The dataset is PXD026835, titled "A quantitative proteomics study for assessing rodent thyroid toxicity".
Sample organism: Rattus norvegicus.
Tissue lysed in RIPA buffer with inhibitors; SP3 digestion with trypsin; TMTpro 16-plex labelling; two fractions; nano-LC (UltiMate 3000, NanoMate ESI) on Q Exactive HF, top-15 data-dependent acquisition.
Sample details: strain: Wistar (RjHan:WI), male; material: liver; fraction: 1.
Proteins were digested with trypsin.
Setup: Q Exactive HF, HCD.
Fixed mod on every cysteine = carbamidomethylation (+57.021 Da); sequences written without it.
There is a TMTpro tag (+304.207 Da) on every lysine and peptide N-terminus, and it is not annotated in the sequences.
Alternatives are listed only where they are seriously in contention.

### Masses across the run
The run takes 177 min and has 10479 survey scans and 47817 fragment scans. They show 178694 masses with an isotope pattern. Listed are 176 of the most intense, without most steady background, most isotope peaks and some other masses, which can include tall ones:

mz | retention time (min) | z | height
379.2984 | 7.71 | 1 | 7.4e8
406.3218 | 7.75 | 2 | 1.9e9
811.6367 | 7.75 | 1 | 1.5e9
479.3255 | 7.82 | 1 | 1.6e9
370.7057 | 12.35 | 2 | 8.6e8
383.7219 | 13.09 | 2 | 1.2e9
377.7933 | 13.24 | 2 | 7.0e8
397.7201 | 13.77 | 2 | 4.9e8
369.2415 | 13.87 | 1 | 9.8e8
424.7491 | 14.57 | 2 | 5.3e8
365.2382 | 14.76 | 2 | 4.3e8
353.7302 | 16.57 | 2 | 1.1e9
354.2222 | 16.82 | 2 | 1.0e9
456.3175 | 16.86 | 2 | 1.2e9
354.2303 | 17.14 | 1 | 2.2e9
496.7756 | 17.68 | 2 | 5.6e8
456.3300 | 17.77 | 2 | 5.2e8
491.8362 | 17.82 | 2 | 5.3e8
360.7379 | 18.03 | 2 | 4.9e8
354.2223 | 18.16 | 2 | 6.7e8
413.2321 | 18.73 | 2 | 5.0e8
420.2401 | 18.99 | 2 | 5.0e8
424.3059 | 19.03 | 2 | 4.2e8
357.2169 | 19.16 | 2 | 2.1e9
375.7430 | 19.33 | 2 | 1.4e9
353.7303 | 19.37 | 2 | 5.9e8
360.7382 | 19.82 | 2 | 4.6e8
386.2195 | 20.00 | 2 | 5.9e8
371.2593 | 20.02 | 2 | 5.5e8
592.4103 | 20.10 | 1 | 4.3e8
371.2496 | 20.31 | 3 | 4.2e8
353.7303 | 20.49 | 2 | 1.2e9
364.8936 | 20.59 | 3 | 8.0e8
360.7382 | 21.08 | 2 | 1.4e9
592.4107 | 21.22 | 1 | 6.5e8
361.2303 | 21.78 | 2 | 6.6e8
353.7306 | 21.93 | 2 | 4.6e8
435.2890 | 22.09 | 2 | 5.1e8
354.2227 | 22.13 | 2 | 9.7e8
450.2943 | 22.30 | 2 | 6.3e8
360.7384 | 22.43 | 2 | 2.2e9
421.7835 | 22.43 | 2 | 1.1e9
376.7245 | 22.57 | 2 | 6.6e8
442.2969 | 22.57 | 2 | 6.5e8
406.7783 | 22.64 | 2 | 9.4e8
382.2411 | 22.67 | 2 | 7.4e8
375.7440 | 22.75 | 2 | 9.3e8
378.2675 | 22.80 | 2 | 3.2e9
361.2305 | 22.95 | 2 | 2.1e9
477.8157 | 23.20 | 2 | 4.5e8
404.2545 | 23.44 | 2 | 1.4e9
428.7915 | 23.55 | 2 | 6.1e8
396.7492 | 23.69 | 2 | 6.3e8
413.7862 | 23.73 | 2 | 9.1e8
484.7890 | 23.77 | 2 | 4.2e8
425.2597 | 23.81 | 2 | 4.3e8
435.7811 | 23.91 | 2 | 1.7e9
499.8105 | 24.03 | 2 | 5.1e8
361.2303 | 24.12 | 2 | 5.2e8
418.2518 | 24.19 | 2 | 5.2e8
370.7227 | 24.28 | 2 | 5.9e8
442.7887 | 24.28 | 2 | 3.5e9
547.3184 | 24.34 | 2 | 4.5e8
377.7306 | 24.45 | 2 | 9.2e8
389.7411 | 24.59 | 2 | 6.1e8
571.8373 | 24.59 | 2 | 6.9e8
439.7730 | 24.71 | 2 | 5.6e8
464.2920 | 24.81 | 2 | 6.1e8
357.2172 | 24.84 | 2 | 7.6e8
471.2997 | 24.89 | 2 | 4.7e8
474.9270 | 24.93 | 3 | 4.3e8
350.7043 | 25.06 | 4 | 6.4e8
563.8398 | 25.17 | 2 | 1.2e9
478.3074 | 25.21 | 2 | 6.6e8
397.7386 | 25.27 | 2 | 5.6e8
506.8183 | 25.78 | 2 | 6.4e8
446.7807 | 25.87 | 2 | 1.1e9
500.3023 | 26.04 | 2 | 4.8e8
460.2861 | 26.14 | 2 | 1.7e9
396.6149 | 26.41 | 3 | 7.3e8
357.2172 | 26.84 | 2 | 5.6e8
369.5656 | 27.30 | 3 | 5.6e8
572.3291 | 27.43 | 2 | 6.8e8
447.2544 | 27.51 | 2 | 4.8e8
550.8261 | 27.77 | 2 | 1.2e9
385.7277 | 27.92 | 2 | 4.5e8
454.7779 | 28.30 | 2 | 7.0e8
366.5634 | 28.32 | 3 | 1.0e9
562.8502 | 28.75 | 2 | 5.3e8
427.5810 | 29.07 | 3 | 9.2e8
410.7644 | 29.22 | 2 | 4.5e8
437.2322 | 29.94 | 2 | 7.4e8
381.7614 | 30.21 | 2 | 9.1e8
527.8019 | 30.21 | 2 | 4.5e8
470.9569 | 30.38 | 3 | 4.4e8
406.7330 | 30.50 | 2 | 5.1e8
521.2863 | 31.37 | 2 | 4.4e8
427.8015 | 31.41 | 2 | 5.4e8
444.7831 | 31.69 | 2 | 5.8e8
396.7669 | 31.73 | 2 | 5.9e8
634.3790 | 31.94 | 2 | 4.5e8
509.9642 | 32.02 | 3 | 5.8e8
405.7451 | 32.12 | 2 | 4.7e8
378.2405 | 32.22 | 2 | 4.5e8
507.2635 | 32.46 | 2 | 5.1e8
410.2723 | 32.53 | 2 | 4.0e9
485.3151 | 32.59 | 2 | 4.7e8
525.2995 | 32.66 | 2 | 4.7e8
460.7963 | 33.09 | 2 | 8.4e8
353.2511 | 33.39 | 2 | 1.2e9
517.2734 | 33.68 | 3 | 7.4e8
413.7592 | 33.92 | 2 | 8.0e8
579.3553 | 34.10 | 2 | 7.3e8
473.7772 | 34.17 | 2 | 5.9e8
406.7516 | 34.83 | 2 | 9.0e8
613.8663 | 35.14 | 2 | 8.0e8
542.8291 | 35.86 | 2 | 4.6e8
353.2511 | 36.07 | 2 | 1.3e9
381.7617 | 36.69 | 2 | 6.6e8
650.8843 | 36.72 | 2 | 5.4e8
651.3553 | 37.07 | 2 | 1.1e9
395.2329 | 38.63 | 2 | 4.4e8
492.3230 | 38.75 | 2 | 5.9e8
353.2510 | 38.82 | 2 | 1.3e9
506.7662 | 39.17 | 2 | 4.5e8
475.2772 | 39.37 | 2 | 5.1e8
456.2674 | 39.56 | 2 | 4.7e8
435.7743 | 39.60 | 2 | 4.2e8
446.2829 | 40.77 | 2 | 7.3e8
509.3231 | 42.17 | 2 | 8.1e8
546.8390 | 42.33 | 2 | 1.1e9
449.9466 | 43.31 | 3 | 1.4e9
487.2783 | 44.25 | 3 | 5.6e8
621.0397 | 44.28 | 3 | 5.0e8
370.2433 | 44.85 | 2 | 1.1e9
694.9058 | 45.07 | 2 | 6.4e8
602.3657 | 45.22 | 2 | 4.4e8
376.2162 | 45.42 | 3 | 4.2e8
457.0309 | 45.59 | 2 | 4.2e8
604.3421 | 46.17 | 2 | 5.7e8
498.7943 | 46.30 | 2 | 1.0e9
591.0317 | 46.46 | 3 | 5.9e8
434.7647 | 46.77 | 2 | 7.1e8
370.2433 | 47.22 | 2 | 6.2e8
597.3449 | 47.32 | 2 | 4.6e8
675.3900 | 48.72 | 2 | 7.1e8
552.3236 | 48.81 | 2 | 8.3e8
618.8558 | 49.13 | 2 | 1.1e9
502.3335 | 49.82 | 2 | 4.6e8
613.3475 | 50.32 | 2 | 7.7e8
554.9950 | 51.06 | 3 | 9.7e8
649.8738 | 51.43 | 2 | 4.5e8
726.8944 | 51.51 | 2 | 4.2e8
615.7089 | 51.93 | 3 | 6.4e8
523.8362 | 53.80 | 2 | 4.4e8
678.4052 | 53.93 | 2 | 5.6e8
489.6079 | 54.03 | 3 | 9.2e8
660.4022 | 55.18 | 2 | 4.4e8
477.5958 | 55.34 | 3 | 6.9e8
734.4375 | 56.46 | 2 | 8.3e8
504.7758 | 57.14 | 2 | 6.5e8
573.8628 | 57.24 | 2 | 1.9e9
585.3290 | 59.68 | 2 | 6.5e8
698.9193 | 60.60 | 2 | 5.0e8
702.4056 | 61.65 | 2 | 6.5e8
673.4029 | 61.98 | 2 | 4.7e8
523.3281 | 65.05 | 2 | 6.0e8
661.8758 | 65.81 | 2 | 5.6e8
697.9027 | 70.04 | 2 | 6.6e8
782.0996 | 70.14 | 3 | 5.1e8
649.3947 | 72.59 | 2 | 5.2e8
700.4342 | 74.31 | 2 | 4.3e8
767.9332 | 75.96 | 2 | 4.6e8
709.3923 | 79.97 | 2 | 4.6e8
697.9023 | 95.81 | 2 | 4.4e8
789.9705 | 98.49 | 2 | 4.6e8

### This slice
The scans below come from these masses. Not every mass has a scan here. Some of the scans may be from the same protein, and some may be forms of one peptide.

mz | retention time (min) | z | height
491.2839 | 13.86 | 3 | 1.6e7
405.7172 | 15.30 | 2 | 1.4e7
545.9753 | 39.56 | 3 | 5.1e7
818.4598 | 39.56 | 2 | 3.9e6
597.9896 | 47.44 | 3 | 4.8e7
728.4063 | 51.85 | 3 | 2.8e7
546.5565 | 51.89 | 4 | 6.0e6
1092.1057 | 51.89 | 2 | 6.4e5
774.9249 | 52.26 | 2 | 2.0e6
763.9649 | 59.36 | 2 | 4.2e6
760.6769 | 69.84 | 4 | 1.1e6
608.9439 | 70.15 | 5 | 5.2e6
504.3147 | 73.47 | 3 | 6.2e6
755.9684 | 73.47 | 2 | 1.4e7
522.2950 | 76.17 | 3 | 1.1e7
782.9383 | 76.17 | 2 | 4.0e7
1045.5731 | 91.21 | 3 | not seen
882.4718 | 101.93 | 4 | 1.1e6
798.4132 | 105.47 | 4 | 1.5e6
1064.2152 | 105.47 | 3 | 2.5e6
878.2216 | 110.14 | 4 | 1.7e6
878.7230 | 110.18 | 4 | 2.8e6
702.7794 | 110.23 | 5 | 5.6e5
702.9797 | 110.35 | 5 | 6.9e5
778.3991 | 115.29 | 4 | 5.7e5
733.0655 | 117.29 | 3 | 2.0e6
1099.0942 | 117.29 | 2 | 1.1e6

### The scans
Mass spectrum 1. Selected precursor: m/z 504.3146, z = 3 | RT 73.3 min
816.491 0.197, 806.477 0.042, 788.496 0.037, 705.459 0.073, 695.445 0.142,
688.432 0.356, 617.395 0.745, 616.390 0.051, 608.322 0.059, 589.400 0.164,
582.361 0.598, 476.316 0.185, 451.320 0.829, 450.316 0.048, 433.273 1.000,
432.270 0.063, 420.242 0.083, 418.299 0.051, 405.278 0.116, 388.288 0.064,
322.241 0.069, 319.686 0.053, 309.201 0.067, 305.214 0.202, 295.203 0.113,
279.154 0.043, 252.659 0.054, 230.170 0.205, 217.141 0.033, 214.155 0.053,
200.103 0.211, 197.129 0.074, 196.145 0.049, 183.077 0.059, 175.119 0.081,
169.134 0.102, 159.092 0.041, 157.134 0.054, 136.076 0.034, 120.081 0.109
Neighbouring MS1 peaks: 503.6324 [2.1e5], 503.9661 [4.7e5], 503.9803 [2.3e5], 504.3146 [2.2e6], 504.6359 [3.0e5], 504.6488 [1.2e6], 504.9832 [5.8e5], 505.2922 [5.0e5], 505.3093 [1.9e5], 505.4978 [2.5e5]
Peak identities: 200.10 = int. AQ | 305.21 = whole tag | 405.28 = a1 | 433.27 = b1 | 451.32 = y1 | 476.32 = a2 | 582.36 = y2 | 589.40 = a3 | 617.40 = b3 | 688.43 = b4 | 695.45 = y3 | 788.50 = a5 | 806.48 = y4-NH3 | 816.49 = b5
Assignment: QAIAQLMK, 99%

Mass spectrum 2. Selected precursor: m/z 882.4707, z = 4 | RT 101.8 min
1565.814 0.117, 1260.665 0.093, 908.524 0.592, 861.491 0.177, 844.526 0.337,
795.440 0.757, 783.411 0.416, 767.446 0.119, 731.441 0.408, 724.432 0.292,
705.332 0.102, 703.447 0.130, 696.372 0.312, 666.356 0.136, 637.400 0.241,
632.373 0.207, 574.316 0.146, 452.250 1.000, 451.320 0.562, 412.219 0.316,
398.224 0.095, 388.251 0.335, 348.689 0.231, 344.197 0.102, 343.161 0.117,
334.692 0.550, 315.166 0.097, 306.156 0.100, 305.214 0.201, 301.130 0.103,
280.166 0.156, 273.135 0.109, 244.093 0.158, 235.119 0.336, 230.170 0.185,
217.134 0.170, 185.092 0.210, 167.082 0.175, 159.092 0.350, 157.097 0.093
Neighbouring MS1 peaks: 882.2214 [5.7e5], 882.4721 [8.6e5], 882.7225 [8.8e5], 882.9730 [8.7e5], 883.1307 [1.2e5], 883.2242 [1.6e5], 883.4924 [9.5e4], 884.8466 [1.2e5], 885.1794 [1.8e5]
Peak identities: 157.10 = int. PS-CO | 159.09 = immonium W | 167.08 = int. PS-H2O | 185.09 = int. PS | 235.12 = int. PH | 244.09 = int. GGE | 273.14 = int. NW-CO | 301.13 = int. NW | 305.21 = whole tag | 306.16 = int. PHA | 315.17 = int. SIN | 343.16 = int. GGEV | 344.20 = int. PFV | 412.22 = int. PSIN | 451.32 = y1 | 452.25 = b1 | 632.37 = b3-CH4SO | 637.40 = y2 | 666.36 = y9²⁺ | 696.37 = b3 | 724.43 = y3 | 731.44 = b4-CH4SO | 767.45 = a4 | 783.41 = y11²⁺ | 795.44 = b4 | 844.53 = b5-CH4SO | 861.49 = y4 | 908.52 = b5 | 1260.67 = y8 | 1565.81 = y11
Assignment: M(ox)PFVIPSINWGGEVIPHAAAQEHSWK via the M+1 peak, 85%; alternatively none of these, 15%

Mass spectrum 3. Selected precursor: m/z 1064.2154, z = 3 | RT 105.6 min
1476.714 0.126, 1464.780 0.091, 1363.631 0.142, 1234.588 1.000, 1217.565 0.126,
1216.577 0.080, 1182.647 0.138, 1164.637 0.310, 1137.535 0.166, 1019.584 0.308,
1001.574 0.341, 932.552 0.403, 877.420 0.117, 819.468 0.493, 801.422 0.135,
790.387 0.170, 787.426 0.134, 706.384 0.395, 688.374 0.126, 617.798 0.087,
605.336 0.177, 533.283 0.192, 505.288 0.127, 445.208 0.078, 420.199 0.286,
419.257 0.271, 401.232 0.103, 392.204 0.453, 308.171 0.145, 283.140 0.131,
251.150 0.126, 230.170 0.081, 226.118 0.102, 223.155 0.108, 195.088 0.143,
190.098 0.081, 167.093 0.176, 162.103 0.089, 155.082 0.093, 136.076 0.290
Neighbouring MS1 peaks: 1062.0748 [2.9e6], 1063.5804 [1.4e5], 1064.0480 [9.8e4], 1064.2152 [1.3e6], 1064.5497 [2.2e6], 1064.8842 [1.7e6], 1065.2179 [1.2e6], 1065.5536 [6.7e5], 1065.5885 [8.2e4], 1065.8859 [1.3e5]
Peak identities: 136.08 = immonium Y | 155.08 = int. PG | 167.09 = int. GH-CO | 195.09 = int. GH | 223.16 = int. HL-CO | 226.12 = int. PGA | 251.15 = int. HL | 283.14 = int. PGAG | 308.17 = int. GHL | 419.26 = b1 | 420.20 = int. PGAGH | 445.21 = int. PPYS | 533.28 = int. PGAGHL | 605.34 = b2 | 617.80 = y11²⁺ | 688.37 = b3-H2O | 706.38 = b3 | 790.39 = y7 | 801.42 = b12²⁺ | 819.47 = b4 | 877.42 = y8 | 932.55 = b5 | 1001.57 = b6-H2O | 1019.58 = b6 | 1137.54 = y10 | 1164.64 = b7-H2O | 1182.65 = b7 | 1216.58 = y11-H2O | 1217.57 = y11-NH3 | 1234.59 = y11 | 1363.63 = y12 | 1464.78 = b11 | 1476.71 = y13
Assignment: NWTLLSYPGAGHLIEPPYSPLCSASR, 99%

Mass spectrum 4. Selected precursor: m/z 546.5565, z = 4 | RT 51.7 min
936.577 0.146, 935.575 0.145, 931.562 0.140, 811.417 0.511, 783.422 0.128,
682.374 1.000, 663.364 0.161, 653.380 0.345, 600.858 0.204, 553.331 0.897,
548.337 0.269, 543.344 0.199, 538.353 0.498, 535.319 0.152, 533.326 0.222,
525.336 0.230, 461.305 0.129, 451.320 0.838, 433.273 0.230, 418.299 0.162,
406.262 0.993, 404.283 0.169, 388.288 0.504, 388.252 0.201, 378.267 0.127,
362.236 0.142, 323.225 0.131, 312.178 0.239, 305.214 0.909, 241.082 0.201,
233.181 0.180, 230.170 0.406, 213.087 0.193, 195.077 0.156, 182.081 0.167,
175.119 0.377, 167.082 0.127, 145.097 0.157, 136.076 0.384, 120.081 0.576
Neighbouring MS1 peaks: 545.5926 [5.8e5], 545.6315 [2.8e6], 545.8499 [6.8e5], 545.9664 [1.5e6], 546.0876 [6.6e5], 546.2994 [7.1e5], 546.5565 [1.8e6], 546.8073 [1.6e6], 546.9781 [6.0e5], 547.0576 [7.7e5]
Peak identities: 120.08 = immonium F | 305.21 = whole tag | 378.27 = a1 | 406.26 = b1 | 451.32 = y1 | 525.34 = a2 | 535.32 = b2-H2O | 538.35 = y2 | 543.34 = y4²⁺ | 548.34 = int. DK | 553.33 = b2 | 600.86 = y5²⁺ | 653.38 = y3 | 663.36 = int. DKD | 682.37 = b3 | 783.42 = a4 | 811.42 = b4
Assignment: TFEETADKDSK, 99%

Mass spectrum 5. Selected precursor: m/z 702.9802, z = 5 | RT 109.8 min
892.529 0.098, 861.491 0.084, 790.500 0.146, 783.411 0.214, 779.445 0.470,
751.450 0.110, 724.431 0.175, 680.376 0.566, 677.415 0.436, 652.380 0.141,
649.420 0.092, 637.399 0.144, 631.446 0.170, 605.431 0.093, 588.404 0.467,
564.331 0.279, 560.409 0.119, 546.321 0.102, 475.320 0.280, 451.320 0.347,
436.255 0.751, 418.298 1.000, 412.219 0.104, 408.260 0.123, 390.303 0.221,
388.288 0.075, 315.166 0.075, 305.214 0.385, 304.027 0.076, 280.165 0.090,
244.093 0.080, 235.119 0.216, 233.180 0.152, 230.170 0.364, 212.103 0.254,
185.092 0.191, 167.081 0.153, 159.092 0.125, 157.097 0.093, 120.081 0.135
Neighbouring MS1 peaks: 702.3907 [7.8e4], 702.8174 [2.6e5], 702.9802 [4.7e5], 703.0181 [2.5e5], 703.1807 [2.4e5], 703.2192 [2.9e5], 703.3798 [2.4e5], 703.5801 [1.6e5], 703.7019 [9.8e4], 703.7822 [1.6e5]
Peak identities: 120.08 = immonium F | 159.09 = immonium W | 244.09 = int. GGE | 305.21 = whole tag | 315.17 = int. SIN | 408.26 = a1 | 412.22 = int. PSIN | 436.26 = b1 | 451.32 = y1 | 637.40 = y2 | 652.38 = a3 | 680.38 = b3 | 724.43 = y3 | 751.45 = a4 | 779.45 = b4 | 783.41 = y11²⁺ | 861.49 = y4 | 892.53 = b5
Assignment: MPFVIPSINWGGEVIPHAAAQEHSWK via the M+1 peak, 90%

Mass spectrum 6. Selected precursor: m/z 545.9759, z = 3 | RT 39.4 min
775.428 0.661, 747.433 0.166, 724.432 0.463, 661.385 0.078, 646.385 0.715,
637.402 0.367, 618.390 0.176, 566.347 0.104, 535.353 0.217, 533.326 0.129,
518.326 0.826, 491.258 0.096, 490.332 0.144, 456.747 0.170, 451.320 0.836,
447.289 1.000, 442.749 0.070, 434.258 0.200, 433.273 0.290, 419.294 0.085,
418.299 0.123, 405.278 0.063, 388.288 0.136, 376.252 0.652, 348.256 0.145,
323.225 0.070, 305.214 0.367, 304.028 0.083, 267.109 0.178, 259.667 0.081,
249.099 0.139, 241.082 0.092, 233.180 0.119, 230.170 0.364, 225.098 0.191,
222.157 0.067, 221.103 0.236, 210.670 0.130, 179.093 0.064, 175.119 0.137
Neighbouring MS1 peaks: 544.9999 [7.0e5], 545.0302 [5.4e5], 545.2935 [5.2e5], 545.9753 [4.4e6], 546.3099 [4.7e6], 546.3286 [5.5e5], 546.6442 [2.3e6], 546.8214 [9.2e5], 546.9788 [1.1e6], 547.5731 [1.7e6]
Peak identities: 225.10 = int. HS | 249.10 = int. EH-H2O | 267.11 = int. EH | 305.21 = whole tag | 348.26 = a1 | 376.25 = b1 | 419.29 = a2 | 447.29 = b2 | 451.32 = y1 | 456.75 = b6²⁺ | 490.33 = a3 | 491.26 = b7-H2O²⁺ | 518.33 = b3 | 618.39 = a4 | 637.40 = y2 | 646.39 = b4 | 724.43 = y3 | 747.43 = a5 | 775.43 = b5
Assignment: AAAQEHSWK, 99%

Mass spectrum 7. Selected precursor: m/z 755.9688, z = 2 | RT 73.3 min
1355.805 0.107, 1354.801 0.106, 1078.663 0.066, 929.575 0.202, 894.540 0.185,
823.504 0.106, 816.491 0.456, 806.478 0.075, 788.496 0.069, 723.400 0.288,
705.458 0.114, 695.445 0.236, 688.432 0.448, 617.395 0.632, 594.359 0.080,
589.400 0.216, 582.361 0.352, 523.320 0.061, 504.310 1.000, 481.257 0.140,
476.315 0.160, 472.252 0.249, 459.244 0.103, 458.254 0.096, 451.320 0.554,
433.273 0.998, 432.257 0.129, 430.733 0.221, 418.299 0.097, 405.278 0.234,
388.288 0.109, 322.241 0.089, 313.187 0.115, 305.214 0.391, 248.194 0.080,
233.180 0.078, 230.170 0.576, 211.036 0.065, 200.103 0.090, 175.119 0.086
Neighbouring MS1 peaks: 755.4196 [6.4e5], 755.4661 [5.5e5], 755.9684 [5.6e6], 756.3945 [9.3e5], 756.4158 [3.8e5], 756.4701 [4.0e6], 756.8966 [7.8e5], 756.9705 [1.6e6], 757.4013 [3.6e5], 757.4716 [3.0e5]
Same neutral mass as scan 1, at another charge and at about the same time. Recurring here: scan 1's b1, b3, b4, b5, y1, y2 and y3.
Peak identities: 200.10 = int. AQ | 305.21 = whole tag | 313.19 = int. IAQ | 405.28 = a1 | 433.27 = b1 | 451.32 = y1 | 476.32 = a2 | 504.31 = b2 | 582.36 = y2 | 589.40 = a3 | 617.40 = b3 | 688.43 = b4 | 695.45 = y3 | 788.50 = a5 | 806.48 = y4-NH3 | 816.49 = b5 | 823.50 = y4 | 894.54 = y5 | 929.58 = b6 | 1078.66 = y7
Assignment: QAIAQLMK, 99%

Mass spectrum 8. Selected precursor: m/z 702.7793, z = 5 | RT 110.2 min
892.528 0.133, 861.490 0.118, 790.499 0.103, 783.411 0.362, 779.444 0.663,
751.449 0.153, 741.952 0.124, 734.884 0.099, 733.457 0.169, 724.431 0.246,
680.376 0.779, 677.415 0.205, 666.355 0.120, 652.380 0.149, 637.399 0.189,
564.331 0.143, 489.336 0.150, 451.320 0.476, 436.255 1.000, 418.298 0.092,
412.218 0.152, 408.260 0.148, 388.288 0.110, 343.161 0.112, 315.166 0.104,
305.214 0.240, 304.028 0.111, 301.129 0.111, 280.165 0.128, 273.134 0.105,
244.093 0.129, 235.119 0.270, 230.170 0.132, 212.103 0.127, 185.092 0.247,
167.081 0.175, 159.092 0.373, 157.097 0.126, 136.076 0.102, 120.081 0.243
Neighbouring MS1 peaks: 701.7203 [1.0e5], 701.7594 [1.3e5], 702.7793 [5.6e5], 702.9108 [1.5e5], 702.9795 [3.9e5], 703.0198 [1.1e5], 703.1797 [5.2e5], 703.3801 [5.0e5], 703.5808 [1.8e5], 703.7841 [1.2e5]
Against scan 6, this peptide measures about 1873.95 Da heavier. The peaks in common include that scan's y1, y2 and y3.
Peak identities: 120.08 = immonium F | 157.10 = int. PS-CO | 159.09 = immonium W | 167.08 = int. PS-H2O | 185.09 = int. PS | 235.12 = int. PH | 244.09 = int. GGE | 273.13 = int. NW-CO | 301.13 = int. NW | 305.21 = whole tag | 315.17 = int. SIN | 343.16 = int. GGEV | 408.26 = a1 | 412.22 = int. PSIN | 436.26 = b1 | 451.32 = y1 | 637.40 = y2 | 652.38 = a3 | 666.36 = y9²⁺ | 680.38 = b3 | 724.43 = y3 | 734.88 = y10²⁺ | 751.45 = a4 | 779.44 = b4 | 783.41 = y11²⁺ | 861.49 = y4 | 892.53 = b5
Assignment: MPFVIPSINWGGEVIPHAAAQEHSWK, 90%

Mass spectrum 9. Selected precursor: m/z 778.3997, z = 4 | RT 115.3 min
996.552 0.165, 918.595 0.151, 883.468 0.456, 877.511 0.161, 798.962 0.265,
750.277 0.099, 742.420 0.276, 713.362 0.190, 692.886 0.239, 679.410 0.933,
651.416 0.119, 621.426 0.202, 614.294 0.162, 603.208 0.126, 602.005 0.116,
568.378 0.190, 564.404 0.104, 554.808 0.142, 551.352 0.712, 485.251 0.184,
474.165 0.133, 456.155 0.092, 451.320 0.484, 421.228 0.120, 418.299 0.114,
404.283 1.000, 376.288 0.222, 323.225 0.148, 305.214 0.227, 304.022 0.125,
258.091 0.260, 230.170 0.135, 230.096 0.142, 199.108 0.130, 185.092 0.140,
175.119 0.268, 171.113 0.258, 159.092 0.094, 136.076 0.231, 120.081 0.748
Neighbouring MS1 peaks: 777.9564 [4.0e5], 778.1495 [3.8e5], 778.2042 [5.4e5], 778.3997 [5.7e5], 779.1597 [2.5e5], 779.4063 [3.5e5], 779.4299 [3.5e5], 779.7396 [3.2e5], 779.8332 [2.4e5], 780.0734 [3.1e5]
Peak identities: 120.08 = immonium F | 136.08 = immonium Y | 171.11 = int. LG | 175.12 = y1 | 199.11 = int. PT | 230.10 = int. PC-CO | 258.09 = int. PC | 305.21 = whole tag | 376.29 = a1 | 404.28 = b1 | 474.17 = int. PCSE | 485.25 = y3 | 551.35 = b2 | 603.21 = int. PCSEE | 614.29 = y4 | 651.42 = a3 | 679.41 = b3 | 713.36 = y5 | 750.28 = int. PCSEEF | 877.51 = b5 | 883.47 = y7 | 996.55 = y8
Assignment: VFQPTPCSEEFVTTNALGLVEFYR via the M+2 peak, 90%

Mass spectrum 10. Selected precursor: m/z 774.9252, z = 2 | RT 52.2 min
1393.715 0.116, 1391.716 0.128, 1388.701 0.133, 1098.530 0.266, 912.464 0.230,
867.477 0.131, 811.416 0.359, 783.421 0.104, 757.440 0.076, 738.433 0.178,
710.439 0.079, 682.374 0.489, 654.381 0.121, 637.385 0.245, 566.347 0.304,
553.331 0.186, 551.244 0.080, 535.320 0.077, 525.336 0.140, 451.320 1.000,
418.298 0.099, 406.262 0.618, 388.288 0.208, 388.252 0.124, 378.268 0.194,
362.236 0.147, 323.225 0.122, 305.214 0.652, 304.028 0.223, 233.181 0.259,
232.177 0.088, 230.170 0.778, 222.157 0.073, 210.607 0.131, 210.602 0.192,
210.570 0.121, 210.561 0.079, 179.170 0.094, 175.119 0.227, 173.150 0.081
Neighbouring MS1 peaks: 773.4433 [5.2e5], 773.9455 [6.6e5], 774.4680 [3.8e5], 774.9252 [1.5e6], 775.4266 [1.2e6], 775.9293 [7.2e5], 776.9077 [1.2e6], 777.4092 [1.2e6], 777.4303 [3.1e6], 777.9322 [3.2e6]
Against scan 4, this peptide measures about 634.36 Da lighter. Shared peaks include that scan's b1, b2, b3, b4 and y1.
Peak identities: 305.21 = whole tag | 378.27 = a1 | 406.26 = b1 | 451.32 = y1 | 525.34 = a2 | 535.32 = b2-H2O | 553.33 = b2 | 566.35 = y2 | 637.39 = y3 | 654.38 = a3 | 682.37 = b3 | 738.43 = y4 | 783.42 = a4 | 811.42 = b4 | 867.48 = y5 | 912.46 = b5 | 1098.53 = b7
Assignment: TFEETADK, 99%

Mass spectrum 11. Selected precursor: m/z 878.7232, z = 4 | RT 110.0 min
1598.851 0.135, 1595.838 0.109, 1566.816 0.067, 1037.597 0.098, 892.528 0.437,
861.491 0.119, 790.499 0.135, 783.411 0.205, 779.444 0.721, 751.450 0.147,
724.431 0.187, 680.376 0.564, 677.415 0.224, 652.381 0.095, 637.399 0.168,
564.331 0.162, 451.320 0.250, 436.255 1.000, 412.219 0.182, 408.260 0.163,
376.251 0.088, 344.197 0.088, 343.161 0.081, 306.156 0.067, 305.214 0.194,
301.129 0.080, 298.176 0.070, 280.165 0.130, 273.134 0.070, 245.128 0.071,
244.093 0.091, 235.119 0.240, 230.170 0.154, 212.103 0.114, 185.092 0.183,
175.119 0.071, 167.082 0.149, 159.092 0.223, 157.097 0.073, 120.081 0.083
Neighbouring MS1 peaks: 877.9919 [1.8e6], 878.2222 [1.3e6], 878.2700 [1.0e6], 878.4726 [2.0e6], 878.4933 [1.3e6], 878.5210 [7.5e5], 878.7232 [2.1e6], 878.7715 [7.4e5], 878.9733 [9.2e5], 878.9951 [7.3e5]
Peak identities: 120.08 = immonium F | 157.10 = int. PS-CO | 159.09 = immonium W | 167.08 = int. PS-H2O | 185.09 = int. PS | 235.12 = int. PH | 244.09 = int. GGE | 245.13 = int. PF | 273.13 = int. NW-CO | 280.17 = int. IPS-H2O | 298.18 = int. IPS | 301.13 = int. NW | 305.21 = whole tag | 306.16 = int. PHA | 343.16 = int. GGEV | 344.20 = int. PFV | 408.26 = a1 | 412.22 = int. PSIN | 436.26 = b1 | 451.32 = y1 | 637.40 = y2 | 652.38 = a3 | 680.38 = b3 | 724.43 = y3 | 751.45 = a4 | 779.44 = b4 | 783.41 = y11²⁺ | 861.49 = y4 | 892.53 = b5
Assignment: MPFVIPSINWGGEVIPHAAAQEHSWK via the M+2 peak, 90%

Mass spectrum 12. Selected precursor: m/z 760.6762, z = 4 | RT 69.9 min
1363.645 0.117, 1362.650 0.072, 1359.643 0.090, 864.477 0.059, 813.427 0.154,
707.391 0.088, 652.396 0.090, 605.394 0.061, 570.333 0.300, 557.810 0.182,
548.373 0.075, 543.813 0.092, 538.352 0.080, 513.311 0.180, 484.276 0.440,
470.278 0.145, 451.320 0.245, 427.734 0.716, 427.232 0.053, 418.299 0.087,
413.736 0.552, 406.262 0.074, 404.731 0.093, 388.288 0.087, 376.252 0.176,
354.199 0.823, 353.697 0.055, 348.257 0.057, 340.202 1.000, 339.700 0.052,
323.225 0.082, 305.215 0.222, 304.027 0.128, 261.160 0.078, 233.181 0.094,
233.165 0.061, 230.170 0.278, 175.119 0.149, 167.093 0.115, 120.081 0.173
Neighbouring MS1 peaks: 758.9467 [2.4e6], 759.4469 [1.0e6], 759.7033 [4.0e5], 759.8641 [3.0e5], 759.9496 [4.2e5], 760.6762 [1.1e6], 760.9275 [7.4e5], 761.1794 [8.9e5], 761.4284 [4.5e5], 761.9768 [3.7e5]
Peak identities: 120.08 = immonium F | 233.17 = int. FL-CO | 261.16 = int. FL | 305.22 = whole tag | 348.26 = a1 | 354.20 = b4²⁺ | 376.25 = b1 | 427.73 = b5²⁺ | 451.32 = y1 | 484.28 = b6²⁺ | 513.31 = b2 | 538.35 = y2 | 557.81 = b7²⁺ | 570.33 = b3 | 652.40 = y3 | 707.39 = b4 | 864.48 = y10²⁺
Assignment: AHGHFLFVVGEDDKNLNSK, 99%

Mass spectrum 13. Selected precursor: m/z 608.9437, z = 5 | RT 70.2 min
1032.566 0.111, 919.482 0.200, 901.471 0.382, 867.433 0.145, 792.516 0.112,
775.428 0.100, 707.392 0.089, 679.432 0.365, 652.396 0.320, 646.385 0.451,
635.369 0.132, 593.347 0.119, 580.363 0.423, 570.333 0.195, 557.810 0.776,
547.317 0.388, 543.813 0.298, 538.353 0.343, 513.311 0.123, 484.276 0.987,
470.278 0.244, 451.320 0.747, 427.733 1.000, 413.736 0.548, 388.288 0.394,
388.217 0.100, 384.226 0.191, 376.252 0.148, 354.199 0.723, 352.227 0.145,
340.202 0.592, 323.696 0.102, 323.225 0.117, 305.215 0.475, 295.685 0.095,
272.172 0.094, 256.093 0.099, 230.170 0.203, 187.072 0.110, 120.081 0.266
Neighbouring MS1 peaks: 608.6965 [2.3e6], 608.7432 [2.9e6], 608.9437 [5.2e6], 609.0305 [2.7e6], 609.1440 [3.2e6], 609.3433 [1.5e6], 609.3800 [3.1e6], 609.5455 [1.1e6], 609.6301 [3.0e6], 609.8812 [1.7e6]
Peak identities: 120.08 = immonium F | 187.07 = int. GE | 305.22 = whole tag | 354.20 = b4²⁺ | 376.25 = b1 | 427.73 = b5²⁺ | 451.32 = y1 | 484.28 = b6²⁺ | 513.31 = b2 | 538.35 = y2 | 557.81 = b7²⁺ | 570.33 = b3 | 635.37 = y3-NH3 | 652.40 = y3 | 707.39 = b4
Assignment: AHGHFLFVVGEDDKNLNSK via the M+1 peak, 99%

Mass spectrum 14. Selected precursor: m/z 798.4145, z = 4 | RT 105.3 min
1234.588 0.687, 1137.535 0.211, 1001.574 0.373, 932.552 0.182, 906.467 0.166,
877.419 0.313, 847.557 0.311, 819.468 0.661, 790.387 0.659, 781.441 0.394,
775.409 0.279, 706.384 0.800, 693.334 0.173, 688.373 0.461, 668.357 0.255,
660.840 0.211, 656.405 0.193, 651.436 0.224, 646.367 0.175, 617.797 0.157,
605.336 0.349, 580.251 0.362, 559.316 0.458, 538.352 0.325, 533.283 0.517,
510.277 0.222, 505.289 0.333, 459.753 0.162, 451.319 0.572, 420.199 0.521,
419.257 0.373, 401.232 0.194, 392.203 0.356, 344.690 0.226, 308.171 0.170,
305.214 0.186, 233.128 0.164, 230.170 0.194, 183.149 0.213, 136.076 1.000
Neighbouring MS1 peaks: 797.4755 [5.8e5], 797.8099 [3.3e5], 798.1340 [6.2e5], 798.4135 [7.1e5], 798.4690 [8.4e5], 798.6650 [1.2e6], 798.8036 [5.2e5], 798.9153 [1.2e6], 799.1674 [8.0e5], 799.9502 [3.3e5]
The same neutral mass as scan 3, at another charge and at about the same time. Recurring here: that scan's b3, b4, b5, y7, y8, y10, y11 and y11²⁺.
Peak identities: 136.08 = immonium Y | 305.21 = whole tag | 308.17 = int. GHL | 419.26 = b1 | 420.20 = int. PGAGH | 533.28 = int. PGAGHL | 580.25 = y5 | 605.34 = b2 | 617.80 = y11²⁺ | 688.37 = b3-H2O | 693.33 = y6 | 706.38 = b3 | 790.39 = y7 | 819.47 = b4 | 877.42 = y8 | 932.55 = b5 | 1001.57 = b6-H2O | 1137.54 = y10 | 1234.59 = y11
Assignment: NWTLLSYPGAGHLIEPPYSPLCSASR, 90%

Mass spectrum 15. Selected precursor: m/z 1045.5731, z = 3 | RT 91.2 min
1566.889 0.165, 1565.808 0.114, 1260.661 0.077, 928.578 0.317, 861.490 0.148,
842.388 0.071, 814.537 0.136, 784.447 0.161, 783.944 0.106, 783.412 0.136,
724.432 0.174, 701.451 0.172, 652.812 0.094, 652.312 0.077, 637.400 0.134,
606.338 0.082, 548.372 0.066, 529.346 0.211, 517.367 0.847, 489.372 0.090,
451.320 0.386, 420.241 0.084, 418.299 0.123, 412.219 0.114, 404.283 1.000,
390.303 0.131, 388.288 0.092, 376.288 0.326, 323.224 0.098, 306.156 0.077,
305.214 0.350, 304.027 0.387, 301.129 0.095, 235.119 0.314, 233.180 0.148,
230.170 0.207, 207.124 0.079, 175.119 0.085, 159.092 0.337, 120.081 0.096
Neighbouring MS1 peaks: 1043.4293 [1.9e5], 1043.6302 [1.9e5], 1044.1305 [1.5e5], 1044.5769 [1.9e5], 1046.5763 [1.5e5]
Against scan 8, this peptide measures about 375.16 Da lighter. The peaks in common include scan 8's y1, y2, y3, y4 and y11²⁺. Shifted by that mass: scan 8's b4 to 404.28 (b1 here), b5 to 517.37 (b2 here).
Peak identities: 159.09 = immonium W | 207.12 = int. PH-CO | 235.12 = int. PH | 301.13 = int. NW | 305.21 = whole tag | 306.16 = int. PHA | 376.29 = a1 | 404.28 = b1 | 412.22 = int. PSIN | 451.32 = y1 | 489.37 = a2 | 517.37 = b2 | 637.40 = y2 | 701.45 = b4 | 724.43 = y3 | 783.41 = y11²⁺ | 814.54 = b5 | 861.49 = y4 | 928.58 = b6 | 1260.66 = y8 | 1565.81 = y11
Assignment: VIPSINWGGEVIPHAAAQEHSWK, 99%

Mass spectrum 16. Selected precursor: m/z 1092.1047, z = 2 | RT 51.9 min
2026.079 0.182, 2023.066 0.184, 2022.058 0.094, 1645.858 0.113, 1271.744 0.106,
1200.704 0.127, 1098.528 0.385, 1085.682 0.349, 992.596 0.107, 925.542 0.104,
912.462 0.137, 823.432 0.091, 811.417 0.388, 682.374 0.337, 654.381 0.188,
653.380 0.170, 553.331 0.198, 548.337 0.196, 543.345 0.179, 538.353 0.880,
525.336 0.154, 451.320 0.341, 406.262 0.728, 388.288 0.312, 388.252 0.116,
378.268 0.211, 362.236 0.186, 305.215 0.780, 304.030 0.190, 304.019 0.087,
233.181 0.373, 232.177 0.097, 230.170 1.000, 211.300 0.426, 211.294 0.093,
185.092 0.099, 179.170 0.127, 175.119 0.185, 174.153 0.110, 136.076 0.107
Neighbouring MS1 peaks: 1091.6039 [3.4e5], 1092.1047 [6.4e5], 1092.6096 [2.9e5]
The same neutral mass as scan 4, in a different charge state and at about the same time. The peaks in common include that scan's b1, b2, b3, b4, y1, y2 and y3.
Peak identities: 305.22 = whole tag | 378.27 = a1 | 406.26 = b1 | 451.32 = y1 | 525.34 = a2 | 538.35 = y2 | 548.34 = int. DK | 553.33 = b2 | 653.38 = y3 | 654.38 = a3 | 682.37 = b3 | 811.42 = b4 | 823.43 = b9²⁺ | 912.46 = b5 | 1085.68 = y4 | 1098.53 = b7 | 1200.70 = y5 | 1271.74 = y6 | 1645.86 = b9
Assignment: TFEETADKDSK, 99%

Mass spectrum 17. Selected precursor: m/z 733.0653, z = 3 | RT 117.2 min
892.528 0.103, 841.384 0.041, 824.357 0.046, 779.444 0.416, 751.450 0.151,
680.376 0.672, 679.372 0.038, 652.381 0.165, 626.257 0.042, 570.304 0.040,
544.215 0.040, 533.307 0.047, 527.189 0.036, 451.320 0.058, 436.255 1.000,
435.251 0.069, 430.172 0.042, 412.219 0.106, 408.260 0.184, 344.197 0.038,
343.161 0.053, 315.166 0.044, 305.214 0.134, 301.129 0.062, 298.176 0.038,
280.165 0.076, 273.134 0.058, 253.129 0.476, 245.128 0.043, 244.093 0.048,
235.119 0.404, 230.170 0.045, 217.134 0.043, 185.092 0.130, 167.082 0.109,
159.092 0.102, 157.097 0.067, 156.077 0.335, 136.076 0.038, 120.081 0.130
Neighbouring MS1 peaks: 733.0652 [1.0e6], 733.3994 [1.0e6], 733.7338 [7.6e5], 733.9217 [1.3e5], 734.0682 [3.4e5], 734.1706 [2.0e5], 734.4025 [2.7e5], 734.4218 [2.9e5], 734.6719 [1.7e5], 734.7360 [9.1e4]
Relative to scan 8, this peptide measures about 1312.69 Da lighter. The peaks in common include that scan's b1, b3, b4 and b5.
Peak identities: 120.08 = immonium F | 156.08 = y1 | 157.10 = int. PS-CO | 159.09 = immonium W | 167.08 = int. PS-H2O | 185.09 = int. PS | 217.13 = int. PF-CO | 235.12 = y2-H2O | 244.09 = int. GGE | 245.13 = int. PF | 253.13 = y2 | 273.13 = int. NW-CO | 280.17 = int. IPS-H2O | 298.18 = int. IPS | 301.13 = int. NW | 305.21 = whole tag | 315.17 = int. SIN | 343.16 = int. GGEV | 344.20 = int. PFV | 408.26 = a1 | 412.22 = int. PSIN | 430.17 = int. WGGE | 436.26 = b1 | 533.31 = b2 | 652.38 = a3 | 680.38 = b3 | 751.45 = a4 | 779.44 = b4 | 892.53 = b5
Assignment: MPFVIPSINWGGEVIPH, 90%

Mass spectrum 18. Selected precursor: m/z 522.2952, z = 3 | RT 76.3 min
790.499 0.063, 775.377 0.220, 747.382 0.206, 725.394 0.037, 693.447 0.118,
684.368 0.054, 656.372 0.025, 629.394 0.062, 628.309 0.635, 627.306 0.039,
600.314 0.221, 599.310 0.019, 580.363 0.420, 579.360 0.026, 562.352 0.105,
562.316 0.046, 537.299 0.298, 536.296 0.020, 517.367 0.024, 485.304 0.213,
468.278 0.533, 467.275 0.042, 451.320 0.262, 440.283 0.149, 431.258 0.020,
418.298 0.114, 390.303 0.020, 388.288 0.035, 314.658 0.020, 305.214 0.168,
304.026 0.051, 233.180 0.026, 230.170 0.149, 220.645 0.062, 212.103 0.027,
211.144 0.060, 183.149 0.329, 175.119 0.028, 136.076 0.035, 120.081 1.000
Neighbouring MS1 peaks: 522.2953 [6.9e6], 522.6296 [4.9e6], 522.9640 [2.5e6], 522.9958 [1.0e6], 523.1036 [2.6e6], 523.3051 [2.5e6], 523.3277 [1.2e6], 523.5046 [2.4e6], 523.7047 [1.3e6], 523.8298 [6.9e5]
Peak identities: 120.08 = immonium F | 136.08 = immonium Y | 183.15 = int. PI-CO | 211.14 = int. PI | 305.21 = whole tag | 440.28 = a1 | 451.32 = y1 | 468.28 = b1 | 562.35 = y2-H2O | 580.36 = y2 | 600.31 = a2 | 628.31 = b2 | 693.45 = y3 | 747.38 = a3 | 775.38 = b3 | 790.50 = y4
Assignment: YCFPIEK, 99%

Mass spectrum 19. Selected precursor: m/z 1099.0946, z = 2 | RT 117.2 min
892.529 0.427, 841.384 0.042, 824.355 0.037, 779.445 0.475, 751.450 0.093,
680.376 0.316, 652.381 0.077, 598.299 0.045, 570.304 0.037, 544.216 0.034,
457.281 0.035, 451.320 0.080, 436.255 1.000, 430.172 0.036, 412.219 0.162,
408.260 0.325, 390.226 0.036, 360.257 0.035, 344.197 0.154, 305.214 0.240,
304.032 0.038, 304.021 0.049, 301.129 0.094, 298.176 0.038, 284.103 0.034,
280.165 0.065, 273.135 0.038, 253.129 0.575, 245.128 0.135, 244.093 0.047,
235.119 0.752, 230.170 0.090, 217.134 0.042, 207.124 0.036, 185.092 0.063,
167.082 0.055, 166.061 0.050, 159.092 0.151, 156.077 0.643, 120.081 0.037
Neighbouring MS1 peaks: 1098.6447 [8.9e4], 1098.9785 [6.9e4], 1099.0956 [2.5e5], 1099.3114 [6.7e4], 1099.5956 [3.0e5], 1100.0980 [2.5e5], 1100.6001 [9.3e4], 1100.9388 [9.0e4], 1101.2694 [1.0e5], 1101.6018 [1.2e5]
The same neutral mass as scan 17, in a different charge state and at about the same time. The peaks in common include that scan's b1, b3, b4, b5, y1 and y2.
Peak identities: 120.08 = immonium F | 156.08 = y1 | 159.09 = immonium W | 167.08 = int. PS-H2O | 185.09 = int. PS | 217.13 = int. PF-CO | 235.12 = y2-H2O | 244.09 = int. GGE | 245.13 = int. PF | 253.13 = y2 | 273.14 = int. NW-CO | 280.17 = int. IPS-H2O | 298.18 = int. IPS | 301.13 = int. NW | 305.21 = whole tag | 344.20 = int. PFV | 408.26 = a1 | 412.22 = int. PSIN | 430.17 = int. WGGE | 436.26 = b1 | 457.28 = int. PFVI | 598.30 = int. PSINW | 652.38 = a3 | 680.38 = b3 | 751.45 = a4 | 779.45 = b4 | 892.53 = b5
Assignment: MPFVIPSINWGGEVIPH, 75%; alternatively none of these, 25%

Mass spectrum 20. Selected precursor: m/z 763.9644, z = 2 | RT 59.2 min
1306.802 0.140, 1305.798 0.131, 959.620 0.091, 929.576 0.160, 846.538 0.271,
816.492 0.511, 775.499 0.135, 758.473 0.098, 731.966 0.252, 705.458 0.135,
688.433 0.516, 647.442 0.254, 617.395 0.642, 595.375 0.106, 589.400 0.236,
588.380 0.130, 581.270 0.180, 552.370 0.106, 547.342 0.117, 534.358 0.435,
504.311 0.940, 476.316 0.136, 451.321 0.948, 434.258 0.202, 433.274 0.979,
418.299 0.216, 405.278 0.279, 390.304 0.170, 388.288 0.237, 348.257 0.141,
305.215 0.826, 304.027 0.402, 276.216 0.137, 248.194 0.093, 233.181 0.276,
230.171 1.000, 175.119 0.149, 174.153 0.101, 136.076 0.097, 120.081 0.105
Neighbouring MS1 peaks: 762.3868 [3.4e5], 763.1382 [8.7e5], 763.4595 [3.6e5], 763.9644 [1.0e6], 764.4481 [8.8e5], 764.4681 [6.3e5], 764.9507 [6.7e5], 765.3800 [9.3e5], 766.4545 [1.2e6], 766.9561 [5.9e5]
Against scan 7, the neutral mass is about 15.99 Da heavier. Shared peaks include scan 7's b1, b2, b3, b4, b5, b6 and y1.
Peak identities: 305.22 = whole tag | 405.28 = a1 | 433.27 = b1 | 451.32 = y1 | 476.32 = a2 | 504.31 = b2 | 534.36 = y2-CH4SO | 589.40 = a3 | 617.40 = b3 | 647.44 = y3-CH4SO | 688.43 = b4 | 731.97 = parent-CH4SO²⁺ | 775.50 = y4-CH4SO | 816.49 = b5 | 846.54 = y5-CH4SO | 929.58 = b6 | 959.62 = y6-CH4SO
Assignment: QAIAQLM(ox)K, 99%

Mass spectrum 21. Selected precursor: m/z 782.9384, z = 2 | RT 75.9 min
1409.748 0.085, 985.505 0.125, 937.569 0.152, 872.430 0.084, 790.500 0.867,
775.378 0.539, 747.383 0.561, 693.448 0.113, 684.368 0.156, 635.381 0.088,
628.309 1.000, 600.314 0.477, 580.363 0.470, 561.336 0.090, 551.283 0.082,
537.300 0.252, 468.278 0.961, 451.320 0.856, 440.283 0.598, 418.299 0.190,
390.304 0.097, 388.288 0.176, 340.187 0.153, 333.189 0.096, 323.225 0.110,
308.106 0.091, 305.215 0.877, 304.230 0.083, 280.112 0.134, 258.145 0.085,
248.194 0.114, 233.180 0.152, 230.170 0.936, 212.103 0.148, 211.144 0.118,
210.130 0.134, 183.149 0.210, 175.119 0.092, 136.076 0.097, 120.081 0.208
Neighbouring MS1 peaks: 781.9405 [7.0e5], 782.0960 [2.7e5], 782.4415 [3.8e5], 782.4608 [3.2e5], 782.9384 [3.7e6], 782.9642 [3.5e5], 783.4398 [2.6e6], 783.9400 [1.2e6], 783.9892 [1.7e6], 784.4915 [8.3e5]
Same neutral mass as scan 18, at another charge and at about the same time. Recurring here: that scan's b1, b2, b3, y1, y2, y3 and y4.
Peak identities: 120.08 = immonium F | 136.08 = immonium Y | 183.15 = int. PI-CO | 211.14 = int. PI | 280.11 = int. CF-CO | 305.22 = whole tag | 308.11 = int. CF | 340.19 = int. PIE | 440.28 = a1 | 451.32 = y1 | 468.28 = b1 | 580.36 = y2 | 600.31 = a2 | 628.31 = b2 | 693.45 = y3 | 747.38 = a3 | 775.38 = b3 | 790.50 = y4 | 872.43 = b4 | 937.57 = y5
Assignment: YCFPIEK, 99%

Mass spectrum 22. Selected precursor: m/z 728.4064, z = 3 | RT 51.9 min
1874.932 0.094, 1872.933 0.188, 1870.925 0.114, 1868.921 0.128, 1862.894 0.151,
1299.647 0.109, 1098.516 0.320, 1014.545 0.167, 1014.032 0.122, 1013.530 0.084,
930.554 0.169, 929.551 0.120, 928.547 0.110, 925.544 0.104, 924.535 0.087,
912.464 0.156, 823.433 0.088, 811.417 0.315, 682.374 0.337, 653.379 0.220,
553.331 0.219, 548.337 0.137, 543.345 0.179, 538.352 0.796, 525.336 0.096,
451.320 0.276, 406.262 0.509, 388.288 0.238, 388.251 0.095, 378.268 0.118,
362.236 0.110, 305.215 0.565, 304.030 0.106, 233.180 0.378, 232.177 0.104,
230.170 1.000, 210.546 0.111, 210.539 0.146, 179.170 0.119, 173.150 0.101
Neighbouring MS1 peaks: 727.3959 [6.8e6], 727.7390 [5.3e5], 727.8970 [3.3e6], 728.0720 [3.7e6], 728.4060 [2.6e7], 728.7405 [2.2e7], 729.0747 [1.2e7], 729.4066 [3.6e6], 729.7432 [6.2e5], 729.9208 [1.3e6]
Same neutral mass as scan 4, at another charge and at about the same time. The peaks in common include that scan's b1, b2, b3, b4, y1, y2, y3 and y4²⁺.
Peak identities: 305.22 = whole tag | 378.27 = a1 | 406.26 = b1 | 451.32 = y1 | 525.34 = a2 | 538.35 = y2 | 543.35 = y4²⁺ | 548.34 = int. DK | 553.33 = b2 | 653.38 = y3 | 682.37 = b3 | 811.42 = b4 | 823.43 = b9²⁺ | 912.46 = b5
Assignment: TFEETADKDSK, 99%

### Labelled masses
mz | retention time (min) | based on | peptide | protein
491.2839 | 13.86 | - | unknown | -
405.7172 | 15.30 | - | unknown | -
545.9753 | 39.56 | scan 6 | AAAQEHSWK | Baat
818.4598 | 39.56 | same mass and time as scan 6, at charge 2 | AAAQEHSWK | Baat
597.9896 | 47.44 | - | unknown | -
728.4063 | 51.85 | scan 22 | TFEETADKDSK | Baat
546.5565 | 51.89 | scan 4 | TFEETADKDSK | Baat
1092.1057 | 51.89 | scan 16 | TFEETADKDSK | Baat
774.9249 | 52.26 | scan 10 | TFEETADK | Baat
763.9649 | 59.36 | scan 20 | QAIAQLM(ox)K | Baat
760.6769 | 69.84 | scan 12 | AHGHFLFVVGEDDKNLNSK | Baat
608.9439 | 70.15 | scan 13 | AHGHFLFVVGEDDKNLNSK via the M+1 peak | Baat
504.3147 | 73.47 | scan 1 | QAIAQLMK | Baat
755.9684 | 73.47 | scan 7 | QAIAQLMK | Baat
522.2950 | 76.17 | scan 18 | YCFPIEK | Baat
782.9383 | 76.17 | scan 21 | YCFPIEK | Baat
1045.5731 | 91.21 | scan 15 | VIPSINWGGEVIPHAAAQEHSWK | Baat
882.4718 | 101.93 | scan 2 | M(ox)PFVIPSINWGGEVIPHAAAQEHSWK via the M+1 peak | Baat
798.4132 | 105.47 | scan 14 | NWTLLSYPGAGHLIEPPYSPLCSASR | Baat
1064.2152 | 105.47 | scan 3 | NWTLLSYPGAGHLIEPPYSPLCSASR | Baat
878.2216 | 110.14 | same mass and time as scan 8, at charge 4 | MPFVIPSINWGGEVIPHAAAQEHSWK | Baat
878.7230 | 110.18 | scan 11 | MPFVIPSINWGGEVIPHAAAQEHSWK via the M+2 peak | Baat
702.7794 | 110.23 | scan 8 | MPFVIPSINWGGEVIPHAAAQEHSWK | Baat
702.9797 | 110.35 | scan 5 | MPFVIPSINWGGEVIPHAAAQEHSWK via the M+1 peak | Baat
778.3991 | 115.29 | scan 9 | VFQPTPCSEEFVTTNALGLVEFYR via the M+2 peak | Baat
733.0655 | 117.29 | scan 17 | MPFVIPSINWGGEVIPH | Baat
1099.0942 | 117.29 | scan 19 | MPFVIPSINWGGEVIPH (uncertain) | Baat, if the peptide is right

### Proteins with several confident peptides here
- Scans 1, 2, 3, 4, 5, 6, 7, 8, 9, 10, 11, 12, 13, 14, 15, 16, 17, 18, 20, 21 and 22: 11 peptides of Bile acid-CoA:amino acid N-acyltransferase (Baat, Q63276). These scans cover residues 274-334, 339-346 and 351-402 of its 420 residues. Scan 19 may belong here too.